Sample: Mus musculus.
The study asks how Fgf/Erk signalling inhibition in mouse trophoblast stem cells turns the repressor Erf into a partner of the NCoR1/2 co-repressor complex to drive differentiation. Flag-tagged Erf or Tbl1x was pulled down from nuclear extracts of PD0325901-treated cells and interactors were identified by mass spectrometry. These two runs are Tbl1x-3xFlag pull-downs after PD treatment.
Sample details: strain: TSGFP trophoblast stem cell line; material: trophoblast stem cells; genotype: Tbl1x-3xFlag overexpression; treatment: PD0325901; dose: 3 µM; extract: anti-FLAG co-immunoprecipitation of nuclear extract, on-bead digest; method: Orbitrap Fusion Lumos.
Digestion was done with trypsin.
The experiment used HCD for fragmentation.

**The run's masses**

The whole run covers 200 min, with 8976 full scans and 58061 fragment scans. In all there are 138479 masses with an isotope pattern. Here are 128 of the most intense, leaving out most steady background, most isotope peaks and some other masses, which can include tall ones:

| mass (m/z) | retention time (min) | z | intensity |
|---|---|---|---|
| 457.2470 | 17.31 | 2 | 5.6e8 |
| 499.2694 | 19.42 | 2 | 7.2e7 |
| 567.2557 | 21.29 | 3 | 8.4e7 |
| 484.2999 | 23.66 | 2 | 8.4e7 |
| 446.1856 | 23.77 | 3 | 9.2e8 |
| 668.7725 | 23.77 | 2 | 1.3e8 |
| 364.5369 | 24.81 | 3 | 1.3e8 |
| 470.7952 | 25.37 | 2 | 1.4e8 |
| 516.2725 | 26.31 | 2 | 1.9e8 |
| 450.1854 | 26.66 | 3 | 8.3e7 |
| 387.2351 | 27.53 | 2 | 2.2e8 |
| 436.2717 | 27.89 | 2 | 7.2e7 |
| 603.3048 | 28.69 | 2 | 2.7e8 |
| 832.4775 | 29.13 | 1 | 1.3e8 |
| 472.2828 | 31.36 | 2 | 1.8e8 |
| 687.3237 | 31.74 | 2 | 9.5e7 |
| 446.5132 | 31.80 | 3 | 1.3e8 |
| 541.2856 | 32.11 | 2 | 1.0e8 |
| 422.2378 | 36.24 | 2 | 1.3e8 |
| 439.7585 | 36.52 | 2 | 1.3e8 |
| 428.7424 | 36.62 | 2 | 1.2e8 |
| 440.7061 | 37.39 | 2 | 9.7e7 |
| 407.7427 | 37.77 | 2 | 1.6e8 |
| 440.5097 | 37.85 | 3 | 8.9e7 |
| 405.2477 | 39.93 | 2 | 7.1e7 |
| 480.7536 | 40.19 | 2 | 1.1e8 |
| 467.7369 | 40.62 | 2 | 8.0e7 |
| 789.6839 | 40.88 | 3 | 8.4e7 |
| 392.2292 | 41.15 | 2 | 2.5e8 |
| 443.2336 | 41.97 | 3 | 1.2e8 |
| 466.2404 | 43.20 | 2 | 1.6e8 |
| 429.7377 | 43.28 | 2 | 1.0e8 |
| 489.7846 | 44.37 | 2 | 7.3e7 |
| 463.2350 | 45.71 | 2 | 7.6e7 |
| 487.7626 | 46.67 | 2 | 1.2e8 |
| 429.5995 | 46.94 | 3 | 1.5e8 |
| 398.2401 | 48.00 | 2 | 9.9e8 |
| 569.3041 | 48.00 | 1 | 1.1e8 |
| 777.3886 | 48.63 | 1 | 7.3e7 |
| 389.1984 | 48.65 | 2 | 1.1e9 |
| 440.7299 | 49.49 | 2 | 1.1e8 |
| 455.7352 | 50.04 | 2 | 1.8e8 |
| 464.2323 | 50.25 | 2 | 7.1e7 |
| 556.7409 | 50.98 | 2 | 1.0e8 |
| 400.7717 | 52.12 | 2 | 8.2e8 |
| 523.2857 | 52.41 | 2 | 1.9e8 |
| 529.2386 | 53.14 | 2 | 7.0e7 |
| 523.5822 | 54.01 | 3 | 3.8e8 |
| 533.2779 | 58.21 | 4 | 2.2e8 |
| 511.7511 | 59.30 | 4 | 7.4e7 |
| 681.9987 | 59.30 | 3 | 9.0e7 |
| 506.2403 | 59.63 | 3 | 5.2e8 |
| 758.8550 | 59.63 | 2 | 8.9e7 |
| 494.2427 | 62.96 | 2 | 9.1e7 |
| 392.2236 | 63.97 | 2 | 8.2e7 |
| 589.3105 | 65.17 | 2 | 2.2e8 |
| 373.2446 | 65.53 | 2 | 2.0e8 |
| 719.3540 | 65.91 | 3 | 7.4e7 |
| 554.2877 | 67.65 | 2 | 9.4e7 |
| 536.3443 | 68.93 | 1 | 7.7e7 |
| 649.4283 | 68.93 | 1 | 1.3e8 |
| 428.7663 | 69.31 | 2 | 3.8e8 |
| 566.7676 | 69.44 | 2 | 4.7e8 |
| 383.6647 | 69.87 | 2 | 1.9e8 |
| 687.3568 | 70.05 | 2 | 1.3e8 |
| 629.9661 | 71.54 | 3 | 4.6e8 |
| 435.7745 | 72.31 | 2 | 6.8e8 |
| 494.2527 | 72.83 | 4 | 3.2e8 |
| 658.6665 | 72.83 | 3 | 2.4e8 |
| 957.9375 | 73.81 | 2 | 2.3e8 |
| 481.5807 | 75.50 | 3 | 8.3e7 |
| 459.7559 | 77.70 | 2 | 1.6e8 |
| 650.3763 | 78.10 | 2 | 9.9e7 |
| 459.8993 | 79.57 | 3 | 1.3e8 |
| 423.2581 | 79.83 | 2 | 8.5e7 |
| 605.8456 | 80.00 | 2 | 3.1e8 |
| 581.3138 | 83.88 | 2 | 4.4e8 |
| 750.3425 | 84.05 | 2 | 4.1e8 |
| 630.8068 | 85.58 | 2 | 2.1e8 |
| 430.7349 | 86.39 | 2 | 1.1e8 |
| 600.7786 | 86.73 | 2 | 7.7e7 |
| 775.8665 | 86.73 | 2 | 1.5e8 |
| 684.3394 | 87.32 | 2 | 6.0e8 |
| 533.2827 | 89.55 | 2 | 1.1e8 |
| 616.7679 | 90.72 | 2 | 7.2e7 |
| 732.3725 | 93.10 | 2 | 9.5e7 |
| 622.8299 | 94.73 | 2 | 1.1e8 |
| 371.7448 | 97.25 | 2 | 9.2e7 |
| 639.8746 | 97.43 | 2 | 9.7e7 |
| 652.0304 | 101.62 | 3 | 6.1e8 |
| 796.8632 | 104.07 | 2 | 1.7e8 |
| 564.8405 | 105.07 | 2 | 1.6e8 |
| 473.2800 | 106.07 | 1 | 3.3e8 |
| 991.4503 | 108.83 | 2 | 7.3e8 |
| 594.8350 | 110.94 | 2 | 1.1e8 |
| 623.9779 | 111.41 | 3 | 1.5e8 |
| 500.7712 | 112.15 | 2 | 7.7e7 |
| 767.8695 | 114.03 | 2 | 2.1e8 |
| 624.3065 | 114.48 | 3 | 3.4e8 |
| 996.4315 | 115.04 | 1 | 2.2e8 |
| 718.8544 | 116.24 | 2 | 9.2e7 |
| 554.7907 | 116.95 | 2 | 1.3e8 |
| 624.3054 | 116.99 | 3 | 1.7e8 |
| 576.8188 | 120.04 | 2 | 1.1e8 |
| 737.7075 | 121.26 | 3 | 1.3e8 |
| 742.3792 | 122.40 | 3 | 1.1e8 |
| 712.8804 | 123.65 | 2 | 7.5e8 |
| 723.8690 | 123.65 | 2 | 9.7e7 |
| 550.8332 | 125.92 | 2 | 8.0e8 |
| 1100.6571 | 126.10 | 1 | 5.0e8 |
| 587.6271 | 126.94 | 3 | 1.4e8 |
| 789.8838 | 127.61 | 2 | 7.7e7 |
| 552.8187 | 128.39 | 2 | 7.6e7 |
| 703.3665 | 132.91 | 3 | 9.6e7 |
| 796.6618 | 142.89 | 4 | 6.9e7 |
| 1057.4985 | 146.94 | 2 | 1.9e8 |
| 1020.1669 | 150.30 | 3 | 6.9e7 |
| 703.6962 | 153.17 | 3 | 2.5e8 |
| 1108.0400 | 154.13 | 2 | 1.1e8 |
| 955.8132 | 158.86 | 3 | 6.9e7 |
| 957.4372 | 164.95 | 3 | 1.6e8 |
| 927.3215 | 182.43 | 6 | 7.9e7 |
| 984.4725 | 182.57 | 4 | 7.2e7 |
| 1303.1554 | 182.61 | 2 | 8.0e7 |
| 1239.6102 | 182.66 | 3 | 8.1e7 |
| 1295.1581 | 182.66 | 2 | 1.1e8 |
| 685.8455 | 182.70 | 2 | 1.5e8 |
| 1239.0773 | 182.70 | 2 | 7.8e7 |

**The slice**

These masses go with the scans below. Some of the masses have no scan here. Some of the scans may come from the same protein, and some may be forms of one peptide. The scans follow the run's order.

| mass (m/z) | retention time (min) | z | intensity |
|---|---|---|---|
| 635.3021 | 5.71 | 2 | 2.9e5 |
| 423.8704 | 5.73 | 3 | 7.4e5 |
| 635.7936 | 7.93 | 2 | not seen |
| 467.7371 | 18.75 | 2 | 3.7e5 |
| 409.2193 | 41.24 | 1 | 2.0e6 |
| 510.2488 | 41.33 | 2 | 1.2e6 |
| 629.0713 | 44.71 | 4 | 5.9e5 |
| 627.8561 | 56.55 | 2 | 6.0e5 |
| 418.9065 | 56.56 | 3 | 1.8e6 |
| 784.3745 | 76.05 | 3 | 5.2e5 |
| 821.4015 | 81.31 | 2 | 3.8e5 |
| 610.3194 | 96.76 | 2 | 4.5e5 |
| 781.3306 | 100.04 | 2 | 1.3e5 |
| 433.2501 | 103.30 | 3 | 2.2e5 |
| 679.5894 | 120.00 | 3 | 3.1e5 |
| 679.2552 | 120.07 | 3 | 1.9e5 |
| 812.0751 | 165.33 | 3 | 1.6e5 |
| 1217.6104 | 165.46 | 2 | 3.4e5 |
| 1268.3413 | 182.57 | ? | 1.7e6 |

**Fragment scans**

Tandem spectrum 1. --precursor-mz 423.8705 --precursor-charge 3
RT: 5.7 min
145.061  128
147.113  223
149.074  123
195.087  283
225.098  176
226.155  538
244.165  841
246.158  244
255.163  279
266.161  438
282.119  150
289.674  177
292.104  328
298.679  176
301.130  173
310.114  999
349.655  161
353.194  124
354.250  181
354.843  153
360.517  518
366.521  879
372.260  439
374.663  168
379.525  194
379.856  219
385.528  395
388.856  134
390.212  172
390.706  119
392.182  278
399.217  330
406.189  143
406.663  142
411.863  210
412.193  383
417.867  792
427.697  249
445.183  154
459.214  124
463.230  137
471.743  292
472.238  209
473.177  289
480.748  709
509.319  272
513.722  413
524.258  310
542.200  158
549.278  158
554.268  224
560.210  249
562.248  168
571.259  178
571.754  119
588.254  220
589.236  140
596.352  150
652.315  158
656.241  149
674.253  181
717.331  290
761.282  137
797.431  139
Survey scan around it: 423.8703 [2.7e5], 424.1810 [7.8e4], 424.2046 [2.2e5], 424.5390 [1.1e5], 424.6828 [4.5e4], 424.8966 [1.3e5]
Suggested sequence: DGHYSNSHKPK
Confidence in the match: high, 99%
Not ruled out: nothing close
Source protein: Peptidyl-prolyl cis-trans isomerase-like 4 (Ppil4, Q9CXG3)
Fragment ions:
145.061  128 a2+
147.113  223 y1+
149.074  123 ?
195.087  283 int GH
225.098  176 int SH
226.155  538 y2-H2O+
244.165  841 y2+
246.158  244 ?
255.163  279 y4++
266.161  438 int HK
282.119  150 a3+
289.674  177 y5-H2O++
292.104  328 b3-H2O+
298.679  176 y5++
301.130  173 int HY
310.114  999 b3+
349.655  161 ?
353.194  124 int SHK
354.250  181 y3-H2O+
354.843  153 ?
360.517  518 ?
366.521  879 y9+++
372.260  439 y3+
374.663  168 ?
379.525  194 ?
379.856  219 ?
385.528  395 y10+++
388.856  134 ?
390.212  172 y7-H2O++
390.706  119 y7-NH3++
392.182  278 ?
399.217  330 y7++
406.189  143 ?
406.663  142 ?
411.863  210 ?
412.193  383 ?
417.867  792 parent-H2O+++
427.697  249 ?
445.183  154 a4+
459.214  124 ?
463.230  137 ?
471.743  292 y8-H2O++
472.238  209 y8-NH3++
473.177  289 b4+
480.748  709 y8++
509.319  272 y4+
513.722  413 b9++
524.258  310 ?
542.200  158 b5-H2O+
549.278  158 y9++
554.268  224 ?
560.210  249 b5+
562.248  168 b10++
571.259  178 ?
571.754  119 ?
588.254  220 ?
589.236  140 ?
596.352  150 y5+
652.315  158 ?
656.241  149 b6-H2O+
674.253  181 b6+
717.331  290 ?
761.282  137 b7+
797.431  139 y7+

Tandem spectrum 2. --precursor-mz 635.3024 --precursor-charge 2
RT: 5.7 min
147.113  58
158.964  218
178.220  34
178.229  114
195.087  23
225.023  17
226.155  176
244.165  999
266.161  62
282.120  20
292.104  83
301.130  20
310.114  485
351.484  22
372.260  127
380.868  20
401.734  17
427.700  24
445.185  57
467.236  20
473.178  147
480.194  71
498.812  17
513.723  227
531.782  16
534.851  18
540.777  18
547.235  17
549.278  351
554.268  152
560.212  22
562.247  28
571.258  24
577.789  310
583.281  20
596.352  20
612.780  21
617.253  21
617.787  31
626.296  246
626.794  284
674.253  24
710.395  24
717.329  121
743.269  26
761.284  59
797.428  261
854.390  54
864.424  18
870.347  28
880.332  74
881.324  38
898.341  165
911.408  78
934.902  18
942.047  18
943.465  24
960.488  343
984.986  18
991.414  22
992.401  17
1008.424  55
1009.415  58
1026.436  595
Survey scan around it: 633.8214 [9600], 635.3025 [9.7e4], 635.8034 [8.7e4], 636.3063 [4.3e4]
The same neutral mass as scan 1, in a different charge state and at about the same time. Recurring here: scan 1's b9++, b10++, y1+, y2+, y3+, y5+, y7+ and y9++.
Suggested sequence: DGHYSNSHKPK
Confidence in the match: high, 99%
Not ruled out: nothing close
Source protein: Peptidyl-prolyl cis-trans isomerase-like 4 (Ppil4, Q9CXG3)
Fragment ions:
147.113  58 y1+
158.964  218 ?
178.220  34 ?
178.229  114 ?
195.087  23 int GH
225.023  17 ?
226.155  176 y2-H2O+
244.165  999 y2+
266.161  62 int HK
282.120  20 a3+
292.104  83 b3-H2O+
301.130  20 int HY
310.114  485 b3+
351.484  22 ?
372.260  127 y3+
380.868  20 ?
401.734  17 ?
427.700  24 ?
445.185  57 a4+
467.236  20 int NSHK
473.178  147 b4+
480.194  71 ?
498.812  17 ?
513.723  227 b9++
531.782  16 ?
534.851  18 ?
540.777  18 ?
547.235  17 ?
549.278  351 y9++
554.268  152 ?
560.212  22 b5+
562.247  28 b10++
571.258  24 ?
577.789  310 y10++
583.281  20 ?
596.352  20 y5+
612.780  21 ?
617.253  21 ?
617.787  31 ?
626.296  246 parent-H2O++
626.794  284 parent-NH3++
674.253  24 b6+
710.395  24 y6+
717.329  121 ?
743.269  26 b7-H2O+
761.284  59 b7+
797.428  261 y7+
854.390  54 ?
864.424  18 ?
870.347  28 a8+
880.332  74 b8-H2O+
881.324  38 b8-NH3+
898.341  165 b8+
911.408  78 ?
934.902  18 ?
942.047  18 ?
943.465  24 y8-NH3+
960.488  343 y8+
984.986  18 ?
991.414  22 ?
992.401  17 ?
1008.424  55 b9-H2O+
1009.415  58 b9-NH3+
1026.436  595 b9+

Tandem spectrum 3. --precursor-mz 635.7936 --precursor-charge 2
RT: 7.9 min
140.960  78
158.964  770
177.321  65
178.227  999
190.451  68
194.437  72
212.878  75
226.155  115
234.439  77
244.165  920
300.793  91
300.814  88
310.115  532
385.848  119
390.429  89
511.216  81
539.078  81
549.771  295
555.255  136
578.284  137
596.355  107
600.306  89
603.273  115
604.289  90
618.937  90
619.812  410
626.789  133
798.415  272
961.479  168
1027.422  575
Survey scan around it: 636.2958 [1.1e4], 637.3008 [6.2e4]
Against scan 2, the neutral mass is about 0.98 Da heavier. Recurring here: scan 2's b3+, y2+ and y5+. Shifted by that mass, divided by the ion's charge: scan 2's b9+ to 1027.422, y7+ to 798.415, y8+ to 961.479, y9++ to 549.771, y10++ to 578.284.
Suggested sequence: DGHYSN(deam)SHKPK
Confidence in the match: fairly high, 95%
Not ruled out: nothing close
Source protein: Peptidyl-prolyl cis-trans isomerase-like 4 (Ppil4, Q9CXG3)
Fragment ions:
140.960  78 ?
158.964  770 ?
177.321  65 ?
178.227  999 ?
190.451  68 ?
194.437  72 ?
212.878  75 ?
226.155  115 y2-H2O+
234.439  77 ?
244.165  920 y2+
300.793  91 ?
300.814  88 ?
310.115  532 b3+
385.848  119 ?
390.429  89 ?
511.216  81 ?
539.078  81 ?
549.771  295 y9++
555.255  136 ?
578.284  137 y10++
596.355  107 y5+
600.306  89 ?
603.273  115 ?
604.289  90 ?
618.937  90 ?
619.812  410 ?
626.789  133 parent-H2O++
798.415  272 y7+
961.479  168 y8+
1027.422  575 b9+

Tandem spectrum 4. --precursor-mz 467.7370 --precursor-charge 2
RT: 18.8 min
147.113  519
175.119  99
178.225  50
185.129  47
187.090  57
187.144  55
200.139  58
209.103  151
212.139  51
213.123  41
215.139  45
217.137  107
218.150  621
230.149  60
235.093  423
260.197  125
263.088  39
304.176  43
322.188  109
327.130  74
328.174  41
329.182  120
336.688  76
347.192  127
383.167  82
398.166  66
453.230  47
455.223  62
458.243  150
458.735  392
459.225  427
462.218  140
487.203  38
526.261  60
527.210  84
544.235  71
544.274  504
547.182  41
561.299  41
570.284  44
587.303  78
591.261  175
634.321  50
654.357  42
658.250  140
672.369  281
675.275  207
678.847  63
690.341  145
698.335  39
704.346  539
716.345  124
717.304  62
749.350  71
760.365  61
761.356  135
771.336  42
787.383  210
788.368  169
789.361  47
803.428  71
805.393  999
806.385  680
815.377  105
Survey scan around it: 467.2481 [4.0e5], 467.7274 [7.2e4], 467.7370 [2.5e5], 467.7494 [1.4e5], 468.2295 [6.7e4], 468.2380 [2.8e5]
Suggested sequence: KGDENMIK
Confidence in the match: high, 99%
Not ruled out: nothing close
Source protein: Zinc finger protein 592 (Znf592, Q8BHZ4)
Fragment ions:
147.113  519 y1+
175.119  99 ?
178.225  50 ?
185.129  47 ?
187.090  57 ?
187.144  55 ?
200.139  58 ?
209.103  151 ?
212.139  51 ?
213.123  41 ?
215.139  45 ?
217.137  107 ?
218.150  621 ?
230.149  60 ?
235.093  423 ?
260.197  125 y2+
263.088  39 ?
304.176  43 ?
322.188  109 ?
327.130  74 ?
328.174  41 ?
329.182  120 ?
336.688  76 ?
347.192  127 ?
383.167  82 ?
398.166  66 ?
453.230  47 ?
455.223  62 ?
458.243  150 ?
458.735  392 parent-H2O++
459.225  427 parent-NH3++
462.218  140 ?
487.203  38 ?
526.261  60 ?
527.210  84 b5-NH3+
544.235  71 b5+
544.274  504 ?
547.182  41 ?
561.299  41 ?
570.284  44 ?
587.303  78 ?
591.261  175 ?
634.321  50 y5+
654.357  42 ?
658.250  140 b6-NH3+
672.369  281 ?
675.275  207 b6+
678.847  63 ?
690.341  145 ?
698.335  39 ?
704.346  539 ?
716.345  124 ?
717.304  62 ?
749.350  71 y6+
760.365  61 a7+
761.356  135 ?
771.336  42 b7-NH3+
787.383  210 ?
788.368  169 b7+
789.361  47 ?
803.428  71 ?
805.393  999 ?
806.385  680 ?
815.377  105 ?
Probable second peptide in the scan: KTLEDEAK, 2+, precursor 467.25. Ions: 218.150 -> y2+ | 230.149 -> b2+ | 347.192 -> y3+ | 462.218 -> y4+ | 587.303 -> b5+ | 591.261 -> y5+ | 704.346 -> y6+ | 716.345 -> b6+ | 787.383 -> b7+ | 805.393 -> y7+

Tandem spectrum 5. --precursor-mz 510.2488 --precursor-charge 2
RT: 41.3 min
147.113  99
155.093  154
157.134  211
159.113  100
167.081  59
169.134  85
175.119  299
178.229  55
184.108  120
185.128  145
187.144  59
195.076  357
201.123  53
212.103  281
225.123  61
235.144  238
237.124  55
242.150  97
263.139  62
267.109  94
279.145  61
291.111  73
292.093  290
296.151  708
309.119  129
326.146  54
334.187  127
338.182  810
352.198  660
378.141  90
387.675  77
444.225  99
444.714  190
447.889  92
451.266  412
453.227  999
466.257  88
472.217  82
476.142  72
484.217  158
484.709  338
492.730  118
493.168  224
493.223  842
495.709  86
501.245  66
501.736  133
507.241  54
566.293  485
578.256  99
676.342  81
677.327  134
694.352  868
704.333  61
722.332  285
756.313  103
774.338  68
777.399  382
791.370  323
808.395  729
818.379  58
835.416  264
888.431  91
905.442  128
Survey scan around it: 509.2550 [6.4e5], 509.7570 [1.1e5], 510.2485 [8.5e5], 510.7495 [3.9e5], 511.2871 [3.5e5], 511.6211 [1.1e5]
Suggested sequence: NPNQDIYR
Confidence in the match: high, 99%
Not ruled out: nothing close
Source protein: Peptidyl-prolyl cis-trans isomerase-like 4 (Ppil4, Q9CXG3)
Fragment ions:
147.113  99 ?
155.093  154 ?
157.134  211 ?
159.113  100 ?
167.081  59 ?
169.134  85 ?
175.119  299 y1+
178.229  55 ?
184.108  120 a2+
185.128  145 ?
187.144  59 ?
195.076  357 b2-NH3+
201.123  53 ?
212.103  281 b2+
225.123  61 ?
235.144  238 ?
237.124  55 ?
242.150  97 ?
263.139  62 ?
267.109  94 ?
279.145  61 ?
291.111  73 ?
292.093  290 ?
296.151  708 ?
309.119  129 b3-NH3+
326.146  54 b3+
334.187  127 ?
338.182  810 y2+
352.198  660 ?
378.141  90 ?
387.675  77 ?
444.225  99 y7-H2O++
444.714  190 y7-NH3++
447.889  92 ?
451.266  412 y3+
453.227  999 y7++
466.257  88 ?
472.217  82 ?
476.142  72 ?
484.217  158 ?
484.709  338 ?
492.730  118 ?
493.168  224 ?
493.223  842 ?
495.709  86 ?
501.245  66 parent-H2O++
501.736  133 parent-NH3++
507.241  54 ?
566.293  485 y4+
578.256  99 ?
676.342  81 y5-H2O+
677.327  134 y5-NH3+
694.352  868 y5+
704.333  61 ?
722.332  285 ?
756.313  103 ?
774.338  68 ?
777.399  382 ?
791.370  323 y6-NH3+
808.395  729 y6+
818.379  58 ?
835.416  264 ?
888.431  91 ?
905.442  128 y7+

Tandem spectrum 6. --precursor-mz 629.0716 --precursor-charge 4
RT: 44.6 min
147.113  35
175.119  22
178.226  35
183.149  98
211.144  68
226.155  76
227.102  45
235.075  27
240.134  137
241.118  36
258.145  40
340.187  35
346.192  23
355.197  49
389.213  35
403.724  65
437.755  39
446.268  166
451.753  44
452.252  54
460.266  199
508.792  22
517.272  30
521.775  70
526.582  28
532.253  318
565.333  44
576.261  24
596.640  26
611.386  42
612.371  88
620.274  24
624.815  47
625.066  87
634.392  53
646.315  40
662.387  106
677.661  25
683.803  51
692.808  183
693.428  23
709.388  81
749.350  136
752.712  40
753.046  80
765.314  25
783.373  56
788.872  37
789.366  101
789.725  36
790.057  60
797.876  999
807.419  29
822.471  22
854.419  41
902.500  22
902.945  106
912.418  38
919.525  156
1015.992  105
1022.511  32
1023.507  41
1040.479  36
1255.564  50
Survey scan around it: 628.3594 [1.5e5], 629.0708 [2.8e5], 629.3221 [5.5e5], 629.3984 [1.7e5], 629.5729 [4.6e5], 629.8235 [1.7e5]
Suggested sequence: KEPKPEPLPLESQQEHEQGGQK
Confidence in the match: high, 99%
Not ruled out: nothing close
Source protein: Zinc finger protein 592 (Znf592, Q8BHZ4)
Fragment ions:
147.113  35 y1+
175.119  22 ?
178.226  35 ?
183.149  98 int PL-CO
211.144  68 int PL
226.155  76 int PK
227.102  45 int EP
235.075  27 ?
240.134  137 b2-H2O+
241.118  36 b2-NH3+
258.145  40 b2+
340.187  35 int EPL
346.192  23 b6-H2O++
355.197  49 b3+
389.213  35 y4+
403.724  65 b7++
437.755  39 ?
446.268  166 ?
451.753  44 b8-NH3++
452.252  54 int EPKP
460.266  199 b8++
508.792  22 b9++
517.272  30 y5+
521.775  70 ?
526.582  28 ?
532.253  318 y14+++
565.333  44 b10++
576.261  24 y10-NH3++
596.640  26 ?
611.386  42 ?
612.371  88 ?
620.274  24 ?
624.815  47 parent-NH3++++
625.066  87 parent-NH3++++ iso1
634.392  53 ?
646.315  40 y6+
662.387  106 int PKPEPL
677.661  25 y18+++
683.803  51 y12-H2O++
692.808  183 y12++
693.428  23 ?
709.388  81 b6+
749.350  136 y13++
752.712  40 y20+++
753.046  80 y20+++ iso1
765.314  25 ?
783.373  56 y7+
788.872  37 y14-H2O++
789.366  101 y14-NH3++
789.725  36 b21+++
790.057  60 b21+++ iso1
797.876  999 y14++
807.419  29 ?
822.471  22 ?
854.419  41 y15++
902.500  22 b8-NH3+
902.945  106 y16++
912.418  38 y8+
919.525  156 b8+
1015.992  105 y18++
1022.511  32 ?
1023.507  41 ?
1040.479  36 y9+
1255.564  50 y11+

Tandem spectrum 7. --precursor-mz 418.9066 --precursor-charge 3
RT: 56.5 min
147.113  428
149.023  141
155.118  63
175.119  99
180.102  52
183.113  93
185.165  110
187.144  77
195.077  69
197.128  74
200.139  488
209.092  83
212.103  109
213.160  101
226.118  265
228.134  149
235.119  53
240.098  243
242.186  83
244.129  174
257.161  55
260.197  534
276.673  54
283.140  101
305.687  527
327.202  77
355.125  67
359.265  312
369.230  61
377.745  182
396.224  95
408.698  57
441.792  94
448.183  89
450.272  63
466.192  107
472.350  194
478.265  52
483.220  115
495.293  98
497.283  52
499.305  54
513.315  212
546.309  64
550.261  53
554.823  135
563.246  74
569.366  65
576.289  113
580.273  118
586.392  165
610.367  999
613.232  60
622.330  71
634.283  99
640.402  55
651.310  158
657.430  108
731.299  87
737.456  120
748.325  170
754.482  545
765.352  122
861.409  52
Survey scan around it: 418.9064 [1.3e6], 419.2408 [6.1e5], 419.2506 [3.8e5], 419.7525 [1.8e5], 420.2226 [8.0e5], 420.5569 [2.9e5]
Suggested sequence: EQDKPANLVLK
Confidence in the match: high, 99%
Not ruled out: nothing close
Source protein: Peptidyl-prolyl cis-trans isomerase-like 4 (Ppil4, Q9CXG3)
Fragment ions:
147.113  428 y1+
149.023  141 ?
155.118  63 ?
175.119  99 ?
180.102  52 ?
183.113  93 ?
185.165  110 int LV-CO
187.144  77 ?
195.077  69 ?
197.128  74 ?
200.139  488 int NL-CO
209.092  83 ?
212.103  109 ?
213.160  101 int LV
226.118  265 ?
228.134  149 int NL
235.119  53 ?
240.098  243 b2-H2O+
242.186  83 y2-H2O+
244.129  174 int DK
257.161  55 ?
260.197  534 y2+
276.673  54 ?
283.140  101 int PAN
305.687  527 ?
327.202  77 int NLV
355.125  67 b3-H2O+
359.265  312 y3+
369.230  61 y7-NH3++
377.745  182 y7++
396.224  95 int PANL
408.698  57 ?
441.792  94 y8++
448.183  89 ?
450.272  63 ?
466.192  107 ?
472.350  194 y4+
478.265  52 ?
483.220  115 b4-H2O+
495.293  98 int PANLV
497.283  52 ?
499.305  54 y9++
513.315  212 ?
546.309  64 ?
550.261  53 ?
554.823  135 y10-NH3++
563.246  74 ?
569.366  65 y5-NH3+
576.289  113 ?
580.273  118 b5-H2O+
586.392  165 y5+
610.367  999 ?
613.232  60 ?
622.330  71 ?
634.283  99 ?
640.402  55 y6-NH3+
651.310  158 b6-H2O+
657.430  108 y6+
731.299  87 ?
737.456  120 y7-NH3+
748.325  170 ?
754.482  545 y7+
765.352  122 b7-H2O+
861.409  52 ?

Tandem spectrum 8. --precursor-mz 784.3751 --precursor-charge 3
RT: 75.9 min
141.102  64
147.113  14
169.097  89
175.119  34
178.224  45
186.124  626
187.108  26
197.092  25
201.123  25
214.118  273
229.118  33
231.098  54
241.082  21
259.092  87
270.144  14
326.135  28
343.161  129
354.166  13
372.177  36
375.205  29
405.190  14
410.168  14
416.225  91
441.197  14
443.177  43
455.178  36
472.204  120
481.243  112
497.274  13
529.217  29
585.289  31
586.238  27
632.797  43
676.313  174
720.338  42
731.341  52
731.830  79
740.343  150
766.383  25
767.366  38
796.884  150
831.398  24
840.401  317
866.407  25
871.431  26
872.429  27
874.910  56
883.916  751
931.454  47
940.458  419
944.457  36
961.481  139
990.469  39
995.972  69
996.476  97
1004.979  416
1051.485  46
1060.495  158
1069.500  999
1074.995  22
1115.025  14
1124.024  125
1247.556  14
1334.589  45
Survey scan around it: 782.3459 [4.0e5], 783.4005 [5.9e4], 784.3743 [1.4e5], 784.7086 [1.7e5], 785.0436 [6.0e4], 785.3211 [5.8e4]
Suggested sequence: NVEELSSLQSSTDTSSNRPGSR
Confidence in the match: high, 99%
Not ruled out: nothing close
Source protein: Zinc finger protein 592 (Znf592, Q8BHZ4)
Fragment ions:
141.102  64 ?
147.113  14 ?
169.097  89 ?
175.119  34 y1+
178.224  45 ?
186.124  626 a2+
187.108  26 ?
197.092  25 b2-NH3+
201.123  25 int LS
214.118  273 b2+
229.118  33 int VE
231.098  54 int EE-CO
241.082  21 int EE-H2O
259.092  87 int EE
270.144  14 ?
326.135  28 b3-NH3+
343.161  129 b3+
354.166  13 int EEL-H2O
372.177  36 int EEL
375.205  29 ?
405.190  14 ?
410.168  14 ?
416.225  91 y4+
441.197  14 ?
443.177  43 ?
455.178  36 b4-NH3+
472.204  120 b4+
481.243  112 y9++
497.274  13 ?
529.217  29 ?
585.289  31 b5+
586.238  27 ?
632.797  43 y12++
676.313  174 y13++
720.338  42 ?
731.341  52 y14-H2O++
731.830  79 y14-NH3++
740.343  150 y14++
766.383  25 ?
767.366  38 ?
796.884  150 y15++
831.398  24 y16-H2O++
840.401  317 y16++
866.407  25 ?
871.431  26 ?
872.429  27 b8+
874.910  56 y17-H2O++
883.916  751 y17++
931.454  47 y18-H2O++
940.458  419 y18++
944.457  36 y9-NH3+
961.481  139 y9+
990.469  39 ?
995.972  69 y19-H2O++
996.476  97 y19-H2O++ iso1
1004.979  416 y19++
1051.485  46 ?
1060.495  158 y20-H2O++
1069.500  999 y20++
1074.995  22 ?
1115.025  14 ?
1124.024  125 ?
1247.556  14 y12-NH3+
1334.589  45 y13-NH3+

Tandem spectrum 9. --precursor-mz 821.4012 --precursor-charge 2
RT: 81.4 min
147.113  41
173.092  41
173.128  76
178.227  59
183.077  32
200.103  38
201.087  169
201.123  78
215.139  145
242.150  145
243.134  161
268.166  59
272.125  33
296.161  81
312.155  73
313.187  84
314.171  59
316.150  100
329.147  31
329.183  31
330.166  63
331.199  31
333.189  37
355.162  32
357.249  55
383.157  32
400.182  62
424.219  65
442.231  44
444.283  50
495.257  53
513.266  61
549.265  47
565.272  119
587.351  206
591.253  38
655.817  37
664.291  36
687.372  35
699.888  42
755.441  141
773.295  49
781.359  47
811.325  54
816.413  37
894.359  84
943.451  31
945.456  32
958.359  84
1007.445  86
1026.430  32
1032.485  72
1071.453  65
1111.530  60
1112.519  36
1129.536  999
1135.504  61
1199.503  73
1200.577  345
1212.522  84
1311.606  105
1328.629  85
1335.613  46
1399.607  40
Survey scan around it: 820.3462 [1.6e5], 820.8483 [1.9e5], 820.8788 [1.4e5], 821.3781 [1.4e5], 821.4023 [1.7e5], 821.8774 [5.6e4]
Suggested sequence: EAIQAPSEENESPLK
Confidence in the match: high, 99%
Not ruled out: nothing close
Source protein: Zinc finger protein 592 (Znf592, Q8BHZ4)
Fragment ions:
147.113  41 y1+
173.092  41 a2+
173.128  76 ?
178.227  59 ?
183.077  32 b2-H2O+
200.103  38 int QA
201.087  169 b2+
201.123  78 ?
215.139  145 ?
242.150  145 int IQ
243.134  161 ?
268.166  59 ?
272.125  33 ?
296.161  81 b3-H2O+
312.155  73 ?
313.187  84 int AIQ
314.171  59 b3+
316.150  100 ?
329.147  31 ?
329.183  31 ?
330.166  63 ?
331.199  31 ?
333.189  37 ?
355.162  32 ?
357.249  55 y3+
383.157  32 ?
400.182  62 ?
424.219  65 b4-H2O+
442.231  44 b4+
444.283  50 y4+
495.257  53 b5-H2O+
513.266  61 b5+
549.265  47 ?
565.272  119 y10++
587.351  206 ?
591.253  38 ?
655.817  37 y12-H2O++
664.291  36 ?
687.372  35 y6+
699.888  42 ?
755.441  141 ?
773.295  49 ?
781.359  47 ?
811.325  54 ?
816.413  37 y7+
894.359  84 ?
943.451  31 ?
945.456  32 y8+
958.359  84 ?
1007.445  86 ?
1026.430  32 ?
1032.485  72 y9+
1071.453  65 ?
1111.530  60 y10-H2O+
1112.519  36 y10-NH3+
1129.536  999 y10+
1135.504  61 ?
1199.503  73 ?
1200.577  345 y11+
1212.522  84 ?
1311.606  105 y12-NH3+
1328.629  85 y12+
1335.613  46 ?
1399.607  40 ?
Probable second peptide in the scan: IESIQLM(ox)M(ox)DSETGR, 2+, precursor 821.38. Ions: 243.134 -> b2+ | 330.166 -> b3+ | 333.189 -> y3+ | 549.265 -> y5+ | 664.291 -> y6+ | 811.325 -> y7+ | 958.359 -> y8+ | 1071.453 -> y9+ | 1199.503 -> y10+

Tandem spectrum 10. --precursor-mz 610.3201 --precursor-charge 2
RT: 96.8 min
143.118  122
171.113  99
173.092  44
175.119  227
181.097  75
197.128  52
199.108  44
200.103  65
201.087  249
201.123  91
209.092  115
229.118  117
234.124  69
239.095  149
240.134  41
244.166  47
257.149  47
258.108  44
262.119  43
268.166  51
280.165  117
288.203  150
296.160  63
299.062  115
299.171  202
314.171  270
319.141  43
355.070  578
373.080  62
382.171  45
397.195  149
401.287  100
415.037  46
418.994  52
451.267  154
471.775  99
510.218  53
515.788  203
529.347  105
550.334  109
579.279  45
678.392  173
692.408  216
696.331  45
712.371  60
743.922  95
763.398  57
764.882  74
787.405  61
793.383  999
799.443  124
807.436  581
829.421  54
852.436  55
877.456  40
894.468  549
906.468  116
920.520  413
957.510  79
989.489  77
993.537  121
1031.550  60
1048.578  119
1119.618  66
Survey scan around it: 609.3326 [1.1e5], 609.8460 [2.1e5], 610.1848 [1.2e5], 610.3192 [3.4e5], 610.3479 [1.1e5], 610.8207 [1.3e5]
Suggested sequence: EPVSDYQILR
Confidence in the match: high, 99%
Not ruled out: nothing close
Source protein: Transcription initiation factor TFIID subunit 8 (Taf8, Q9EQH4)
Fragment ions:
143.118  122 ?
171.113  99 ?
173.092  44 ?
175.119  227 y1+
181.097  75 ?
197.128  52 ?
199.108  44 a2+
200.103  65 ?
201.087  249 ?
201.123  91 ?
209.092  115 b2-H2O+
229.118  117 ?
234.124  69 ?
239.095  149 ?
240.134  41 ?
244.166  47 ?
257.149  47 ?
258.108  44 ?
262.119  43 ?
268.166  51 ?
280.165  117 ?
288.203  150 y2+
296.160  63 ?
299.062  115 ?
299.171  202 ?
314.171  270 ?
319.141  43 ?
355.070  578 ?
373.080  62 ?
382.171  45 ?
397.195  149 ?
401.287  100 y3+
415.037  46 ?
418.994  52 ?
451.267  154 ?
471.775  99 ?
510.218  53 b5-H2O+
515.788  203 ?
529.347  105 y4+
550.334  109 ?
579.279  45 ?
678.392  173 ?
692.408  216 y5+
696.331  45 ?
712.371  60 ?
743.922  95 ?
763.398  57 ?
764.882  74 ?
787.405  61 ?
793.383  999 ?
799.443  124 ?
807.436  581 y6+
829.421  54 ?
852.436  55 ?
877.456  40 ?
894.468  549 y7+
906.468  116 ?
920.520  413 ?
957.510  79 ?
989.489  77 ?
993.537  121 y8+
1031.550  60 ?
1048.578  119 ?
1119.618  66 ?

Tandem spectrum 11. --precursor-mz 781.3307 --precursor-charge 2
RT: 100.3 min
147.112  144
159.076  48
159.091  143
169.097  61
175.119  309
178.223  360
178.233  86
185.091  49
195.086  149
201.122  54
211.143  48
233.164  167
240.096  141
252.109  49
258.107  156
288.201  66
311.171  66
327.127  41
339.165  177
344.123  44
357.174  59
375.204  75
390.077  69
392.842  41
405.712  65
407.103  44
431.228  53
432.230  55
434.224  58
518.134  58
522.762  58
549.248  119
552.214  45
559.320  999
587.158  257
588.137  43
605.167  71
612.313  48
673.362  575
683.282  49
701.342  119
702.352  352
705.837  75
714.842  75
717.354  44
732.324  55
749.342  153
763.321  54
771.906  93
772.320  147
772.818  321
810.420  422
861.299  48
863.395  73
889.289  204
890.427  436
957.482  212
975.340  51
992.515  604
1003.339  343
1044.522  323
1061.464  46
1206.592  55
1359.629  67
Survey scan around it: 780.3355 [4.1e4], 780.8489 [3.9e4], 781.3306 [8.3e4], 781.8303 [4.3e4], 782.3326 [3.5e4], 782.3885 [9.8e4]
Suggested sequence: (pyro)-QC(mmts)EQSFHNPSSLR
Confidence in the match: high, 99%
Not ruled out: nothing close
Source protein: Zinc finger protein 592 (Znf592, Q8BHZ4)
Fragment ions:
147.112  144 ?
159.076  48 ?
159.091  143 ?
169.097  61 ?
175.119  309 y1+
178.223  360 ?
178.233  86 ?
185.091  49 int PS
195.086  149 ?
201.122  54 int SL
211.143  48 ?
233.164  167 ?
240.096  141 int EQ-H2O
252.109  49 int HN
258.107  156 int EQ
288.201  66 y2+
311.171  66 ?
327.127  41 ?
339.165  177 ?
344.123  44 ?
357.174  59 ?
375.204  75 ?
390.077  69 b3+
392.842  41 ?
405.712  65 y7++
407.103  44 int C(mmts)EQ
431.228  53 ?
432.230  55 ?
434.224  58 ?
518.134  58 b4+
522.762  58 y9++
549.248  119 ?
552.214  45 ?
559.320  999 y5+
587.158  257 b5-H2O+
588.137  43 b5-NH3+
605.167  71 b5+
612.313  48 ?
673.362  575 y6+
683.282  49 ?
701.342  119 ?
702.352  352 ?
705.837  75 ?
714.842  75 ?
717.354  44 ?
732.324  55 ?
749.342  153 ?
763.321  54 ?
771.906  93 ?
772.320  147 parent-H2O++
772.818  321 parent-NH3++
810.420  422 y7+
861.299  48 a7+
863.395  73 ?
889.289  204 b7+
890.427  436 ?
957.482  212 y8+
975.340  51 a8+
992.515  604 ?
1003.339  343 b8+
1044.522  323 y9+
1061.464  46 ?
1206.592  55 ?
1359.629  67 ?

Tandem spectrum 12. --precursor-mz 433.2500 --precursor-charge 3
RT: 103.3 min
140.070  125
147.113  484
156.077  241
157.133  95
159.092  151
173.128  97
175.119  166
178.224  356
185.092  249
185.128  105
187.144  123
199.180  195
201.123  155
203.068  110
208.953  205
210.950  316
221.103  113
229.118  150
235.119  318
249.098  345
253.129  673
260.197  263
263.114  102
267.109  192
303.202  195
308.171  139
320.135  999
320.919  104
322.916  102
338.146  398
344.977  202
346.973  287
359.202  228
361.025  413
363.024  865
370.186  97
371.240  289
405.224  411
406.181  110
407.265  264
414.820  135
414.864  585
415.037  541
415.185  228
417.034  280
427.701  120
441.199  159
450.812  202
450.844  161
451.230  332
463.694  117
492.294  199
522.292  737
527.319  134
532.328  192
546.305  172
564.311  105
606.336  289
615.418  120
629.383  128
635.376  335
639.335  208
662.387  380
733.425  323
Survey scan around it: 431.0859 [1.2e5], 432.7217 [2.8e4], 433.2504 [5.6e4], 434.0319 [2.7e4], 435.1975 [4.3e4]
Suggested sequence: AVHLANLNLVPH
Confidence in the match: medium, 80%
Not ruled out: another sequence or form (very low, 20%)
Source protein: Zinc finger protein 592 (Znf592, Q8BHZ4), if the peptide is right
Fragment ions:
140.070  125 ?
147.113  484 ?
156.077  241 y1+
157.133  95 ?
159.092  151 ?
173.128  97 ?
175.119  166 ?
178.224  356 ?
185.092  249 ?
185.128  105 ?
187.144  123 ?
199.180  195 ?
201.123  155 ?
203.068  110 ?
208.953  205 ?
210.950  316 ?
221.103  113 ?
229.118  150 ?
235.119  318 y2-H2O+
249.098  345 ?
253.129  673 y2+
260.197  263 ?
263.114  102 ?
267.109  192 ?
303.202  195 ?
308.171  139 b3+
320.135  999 ?
320.919  104 ?
322.916  102 ?
338.146  398 ?
344.977  202 ?
346.973  287 ?
359.202  228 ?
361.025  413 ?
363.024  865 ?
370.186  97 ?
371.240  289 ?
405.224  411 ?
406.181  110 ?
407.265  264 ?
414.820  135 ?
414.864  585 ?
415.037  541 ?
415.185  228 ?
417.034  280 ?
427.701  120 ?
441.199  159 ?
450.812  202 ?
450.844  161 ?
451.230  332 ?
463.694  117 ?
492.294  199 b5+
522.292  737 ?
527.319  134 ?
532.328  192 ?
546.305  172 ?
564.311  105 ?
606.336  289 b6+
615.418  120 ?
629.383  128 ?
635.376  335 ?
639.335  208 ?
662.387  380 ?
733.425  323 ?

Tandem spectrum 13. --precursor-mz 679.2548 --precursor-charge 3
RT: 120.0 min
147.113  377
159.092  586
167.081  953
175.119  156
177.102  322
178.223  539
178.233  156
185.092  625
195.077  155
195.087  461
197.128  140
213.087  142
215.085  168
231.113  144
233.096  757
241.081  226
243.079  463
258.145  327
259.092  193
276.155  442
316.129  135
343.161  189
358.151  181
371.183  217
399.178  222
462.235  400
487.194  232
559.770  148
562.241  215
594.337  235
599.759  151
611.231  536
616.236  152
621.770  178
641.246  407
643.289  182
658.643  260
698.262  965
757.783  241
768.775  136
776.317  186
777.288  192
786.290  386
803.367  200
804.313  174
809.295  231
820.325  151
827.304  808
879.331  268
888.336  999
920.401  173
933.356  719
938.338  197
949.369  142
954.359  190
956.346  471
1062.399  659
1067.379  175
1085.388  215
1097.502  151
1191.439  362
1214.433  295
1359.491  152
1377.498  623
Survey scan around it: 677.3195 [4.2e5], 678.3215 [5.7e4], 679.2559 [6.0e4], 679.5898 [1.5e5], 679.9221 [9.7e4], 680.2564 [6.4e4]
Suggested sequence: EMGFGHYEEEESC(mmts)WEK
Confidence in the match: high, 99%
Not ruled out: nothing close
Source protein: Peptidyl-prolyl cis-trans isomerase-like 4 (Ppil4, Q9CXG3)
Fragment ions:
147.113  377 y1+
159.092  586 W immonium
167.081  953 ?
175.119  156 ?
177.102  322 ?
178.223  539 ?
178.233  156 ?
185.092  625 ?
195.077  155 ?
195.087  461 int GH
197.128  140 ?
213.087  142 ?
215.085  168 ?
231.113  144 ?
233.096  757 a2+
241.081  226 int EE-H2O
243.079  463 b2-H2O+
258.145  327 y2-H2O+
259.092  193 int EE
276.155  442 y2+
316.129  135 int WE
343.161  189 ?
358.151  181 int GHY
371.183  217 ?
399.178  222 int GFGH
462.235  400 y3+
487.194  232 int GHYE
559.770  148 ?
562.241  215 ?
594.337  235 ?
599.759  151 ?
611.231  536 y4+
616.236  152 ?
621.770  178 ?
641.246  407 b6-H2O+
643.289  182 ?
658.643  260 ?
698.262  965 y5+
757.783  241 y11++
768.775  136 ?
776.317  186 ?
777.288  192 y12-H2O++
786.290  386 y12++
803.367  200 ?
804.313  174 b7-H2O+
809.295  231 y6-H2O+
820.325  151 ?
827.304  808 y6+
879.331  268 y14-H2O++
888.336  999 y14++
920.401  173 ?
933.356  719 b8-H2O+
938.338  197 y7-H2O+
949.369  142 ?
954.359  190 ?
956.346  471 y7+
1062.399  659 b9-H2O+
1067.379  175 y8-H2O+
1085.388  215 y8+
1097.502  151 ?
1191.439  362 b10-H2O+
1214.433  295 y9+
1359.491  152 y10-H2O+
1377.498  623 y10+

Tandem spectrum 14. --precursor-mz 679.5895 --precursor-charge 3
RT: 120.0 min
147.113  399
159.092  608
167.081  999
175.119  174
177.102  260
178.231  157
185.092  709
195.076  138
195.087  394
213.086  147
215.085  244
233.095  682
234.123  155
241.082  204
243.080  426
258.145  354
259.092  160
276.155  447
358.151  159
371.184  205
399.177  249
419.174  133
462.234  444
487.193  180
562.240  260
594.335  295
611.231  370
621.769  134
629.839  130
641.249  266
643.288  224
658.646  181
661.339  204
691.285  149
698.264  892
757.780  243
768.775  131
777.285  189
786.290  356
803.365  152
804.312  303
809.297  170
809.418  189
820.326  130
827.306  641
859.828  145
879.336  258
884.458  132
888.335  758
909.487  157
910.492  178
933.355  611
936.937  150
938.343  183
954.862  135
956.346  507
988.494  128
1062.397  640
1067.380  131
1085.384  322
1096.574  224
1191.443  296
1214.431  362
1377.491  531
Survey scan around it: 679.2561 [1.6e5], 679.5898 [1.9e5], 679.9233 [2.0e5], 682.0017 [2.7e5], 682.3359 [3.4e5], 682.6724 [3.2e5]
Suggested sequence: EMGFGHYEEEESC(mmts)WEK isolated at M+1
Confidence in the match: high, 99%
Not ruled out: nothing close
Source protein: Peptidyl-prolyl cis-trans isomerase-like 4 (Ppil4, Q9CXG3)
Fragment ions:
147.113  399 y1+
159.092  608 W immonium
167.081  999 ?
175.119  174 ?
177.102  260 ?
178.231  157 ?
185.092  709 ?
195.076  138 ?
195.087  394 int GH
213.086  147 ?
215.085  244 ?
233.095  682 a2+
234.123  155 ?
241.082  204 int EE-H2O
243.080  426 b2-H2O+
258.145  354 y2-H2O+
259.092  160 int EE
276.155  447 y2+
358.151  159 int GHY
371.184  205 ?
399.177  249 int GFGH
419.174  133 ?
462.234  444 y3+
487.193  180 int GHYE
562.240  260 ?
594.335  295 ?
611.231  370 y4+
621.769  134 ?
629.839  130 ?
641.249  266 b6-H2O+
643.288  224 ?
658.646  181 ?
661.339  204 ?
691.285  149 ?
698.264  892 y5+
757.780  243 y11++
768.775  131 ?
777.285  189 y12-H2O++
786.290  356 y12++
803.365  152 ?
804.312  303 b7-H2O+
809.297  170 y6-H2O+
809.418  189 ?
820.326  130 ?
827.306  641 y6+
859.828  145 y13++
879.336  258 y14-H2O++
884.458  132 ?
888.335  758 y14++
909.487  157 ?
910.492  178 ?
933.355  611 b8-H2O+
936.937  150 ?
938.343  183 y7-H2O+
954.862  135 ?
956.346  507 y7+
988.494  128 ?
1062.397  640 b9-H2O+
1067.380  131 y8-H2O+
1085.384  322 y8+
1096.574  224 ?
1191.443  296 b10-H2O+
1214.431  362 y9+
1377.491  531 y10+

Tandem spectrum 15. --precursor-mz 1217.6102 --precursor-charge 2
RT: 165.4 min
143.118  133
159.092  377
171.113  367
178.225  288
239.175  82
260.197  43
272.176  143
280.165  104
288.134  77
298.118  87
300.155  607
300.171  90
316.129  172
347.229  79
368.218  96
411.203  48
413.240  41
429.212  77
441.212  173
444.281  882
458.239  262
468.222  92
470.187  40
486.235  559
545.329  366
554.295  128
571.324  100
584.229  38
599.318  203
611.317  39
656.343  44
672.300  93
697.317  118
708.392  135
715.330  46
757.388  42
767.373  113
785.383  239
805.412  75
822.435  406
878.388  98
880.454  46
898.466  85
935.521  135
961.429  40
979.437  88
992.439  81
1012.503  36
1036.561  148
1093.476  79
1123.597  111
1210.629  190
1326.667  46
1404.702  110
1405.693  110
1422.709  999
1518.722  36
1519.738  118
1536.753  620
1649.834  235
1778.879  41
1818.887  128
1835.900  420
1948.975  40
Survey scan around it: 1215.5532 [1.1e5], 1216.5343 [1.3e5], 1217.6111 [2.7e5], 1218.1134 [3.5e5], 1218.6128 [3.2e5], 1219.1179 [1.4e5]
Suggested sequence: GLEWIGEINPDSSTINYTPSLK
Confidence in the match: high, 99%
Not ruled out: nothing close
Source protein: Ig heavy chain V region 441 (P01806)
Fragment ions:
143.118  133 a2+
159.092  377 W immonium
171.113  367 b2+
178.225  288 ?
239.175  82 ?
260.197  43 y2+
272.176  143 int WI-CO
280.165  104 ?
288.134  77 int EW-CO
298.118  87 int EW-H2O
300.155  607 b3+
300.171  90 int WI
316.129  172 int EW
347.229  79 y3+
368.218  96 ?
411.203  48 int LEW-H2O
413.240  41 int IGEI
429.212  77 int LEW
441.212  173 ?
444.281  882 y4+
458.239  262 a4+
468.222  92 b4-H2O+
470.187  40 ?
486.235  559 b4+
545.329  366 y5+
554.295  128 ?
571.324  100 a5+
584.229  38 ?
599.318  203 b5+
611.317  39 ?
656.343  44 b6+
672.300  93 ?
697.317  118 ?
708.392  135 y6+
715.330  46 ?
757.388  42 a7+
767.373  113 b7-H2O+
785.383  239 b7+
805.412  75 y7-NH3+
822.435  406 y7+
878.388  98 ?
880.454  46 b8-H2O+
898.466  85 b8+
935.521  135 y8+
961.429  40 ?
979.437  88 ?
992.439  81 ?
1012.503  36 b9+
1036.561  148 y9+
1093.476  79 ?
1123.597  111 y10+
1210.629  190 y11+
1326.667  46 ?
1404.702  110 y13-H2O+
1405.693  110 y13-NH3+
1422.709  999 y13+
1518.722  36 ?
1519.738  118 y14-NH3+
1536.753  620 y14+
1649.834  235 y15+
1778.879  41 y16+
1818.887  128 y17-NH3+
1835.900  420 y17+
1948.975  40 y18+

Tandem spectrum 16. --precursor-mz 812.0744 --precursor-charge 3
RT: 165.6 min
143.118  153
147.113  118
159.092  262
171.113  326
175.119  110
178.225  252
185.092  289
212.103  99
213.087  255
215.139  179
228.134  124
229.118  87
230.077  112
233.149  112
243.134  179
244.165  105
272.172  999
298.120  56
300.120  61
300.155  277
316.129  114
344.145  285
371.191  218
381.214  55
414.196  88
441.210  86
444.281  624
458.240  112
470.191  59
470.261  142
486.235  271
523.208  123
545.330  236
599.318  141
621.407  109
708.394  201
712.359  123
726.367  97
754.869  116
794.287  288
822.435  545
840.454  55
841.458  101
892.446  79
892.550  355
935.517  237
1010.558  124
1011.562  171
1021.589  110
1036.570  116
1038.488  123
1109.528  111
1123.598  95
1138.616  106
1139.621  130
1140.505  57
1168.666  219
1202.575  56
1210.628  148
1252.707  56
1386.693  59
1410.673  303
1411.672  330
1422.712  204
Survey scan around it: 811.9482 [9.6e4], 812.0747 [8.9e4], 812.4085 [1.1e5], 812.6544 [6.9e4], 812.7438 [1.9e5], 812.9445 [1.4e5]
Same neutral mass as scan 15, in a different charge state and at about the same time. Shared peaks include scan 15's y5+, y6+, y7+, y8+, y9+, y10+, y11+ and y13+.
Suggested sequence: GLEWIGEINPDSSTINYTPSLK
Confidence in the match: fairly high, 95%
Not ruled out: nothing close
Source protein: Ig heavy chain V region 441 (P01806)
Fragment ions:
143.118  153 a2+
147.113  118 y1+
159.092  262 W immonium
171.113  326 b2+
175.119  110 ?
178.225  252 ?
185.092  289 ?
212.103  99 ?
213.087  255 ?
215.139  179 ?
228.134  124 ?
229.118  87 ?
230.077  112 ?
233.149  112 ?
243.134  179 ?
244.165  105 ?
272.172  999 ?
298.120  56 ?
300.120  61 int PDS
300.155  277 b3+
316.129  114 ?
344.145  285 ?
371.191  218 ?
381.214  55 ?
414.196  88 int GEIN
441.210  86 ?
444.281  624 y4+
458.240  112 a4+
470.191  59 ?
470.261  142 ?
486.235  271 b4+
523.208  123 ?
545.330  236 y5+
599.318  141 b5+
621.407  109 ?
708.394  201 y6+
712.359  123 y19+++
726.367  97 ?
754.869  116 ?
794.287  288 ?
822.435  545 y7+
840.454  55 ?
841.458  101 ?
892.446  79 ?
892.550  355 ?
935.517  237 y8+
1010.558  124 ?
1011.562  171 ?
1021.589  110 ?
1036.570  116 y9+
1038.488  123 ?
1109.528  111 ?
1123.598  95 y10+
1138.616  106 ?
1139.621  130 ?
1140.505  57 ?
1168.666  219 ?
1202.575  56 ?
1210.628  148 y11+
1252.707  56 ?
1386.693  59 ?
1410.673  303 ?
1411.672  330 ?
1422.712  204 y13+

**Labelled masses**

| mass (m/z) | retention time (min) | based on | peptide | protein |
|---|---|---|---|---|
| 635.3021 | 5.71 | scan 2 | DGHYSNSHKPK | Ppil4 |
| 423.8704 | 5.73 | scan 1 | DGHYSNSHKPK | Ppil4 |
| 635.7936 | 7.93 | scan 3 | DGHYSN(deam)SHKPK | Ppil4 |
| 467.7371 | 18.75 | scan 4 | KGDENMIK | Znf592 |
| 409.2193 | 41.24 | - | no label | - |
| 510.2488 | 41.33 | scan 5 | NPNQDIYR | Ppil4 |
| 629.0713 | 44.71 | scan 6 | KEPKPEPLPLESQQEHEQGGQK | Znf592 |
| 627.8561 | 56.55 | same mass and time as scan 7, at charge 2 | EQDKPANLVLK | Ppil4 |
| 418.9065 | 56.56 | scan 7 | EQDKPANLVLK | Ppil4 |
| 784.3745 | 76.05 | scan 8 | NVEELSSLQSSTDTSSNRPGSR | Znf592 |
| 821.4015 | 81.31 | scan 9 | EAIQAPSEENESPLK | Znf592 |
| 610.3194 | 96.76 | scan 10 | EPVSDYQILR | Taf8 |
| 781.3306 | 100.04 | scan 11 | (pyro)-QC(mmts)EQSFHNPSSLR | Znf592 |
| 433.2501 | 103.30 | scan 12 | AVHLANLNLVPH (uncertain) | Znf592, if the peptide is right |
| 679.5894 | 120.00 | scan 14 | EMGFGHYEEEESC(mmts)WEK isolated at M+1 | Ppil4 |
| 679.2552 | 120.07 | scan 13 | EMGFGHYEEEESC(mmts)WEK | Ppil4 |
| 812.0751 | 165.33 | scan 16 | GLEWIGEINPDSSTINYTPSLK | Ig heavy chain V region 441 (P01806) |
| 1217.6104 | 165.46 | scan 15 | GLEWIGEINPDSSTINYTPSLK | Ig heavy chain V region 441 (P01806) |
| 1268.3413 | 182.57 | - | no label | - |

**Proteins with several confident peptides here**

- Scans 1, 2, 3, 5, 7, 13 and 14: 4 peptides of Peptidyl-prolyl cis-trans isomerase-like 4 (Ppil4, Q9CXG3). These scans cover residues 342-352, 406-429 and 450-460 of its 492 residues.
- Scans 4, 6, 8, 9 and 11: 5 peptides of Zinc finger protein 592 (Znf592, Q8BHZ4). These scans cover residues 28-42, 201-222, 448-455, 920-941 and 1017-1029 of its 1262 residues. Scan 12 may belong here too.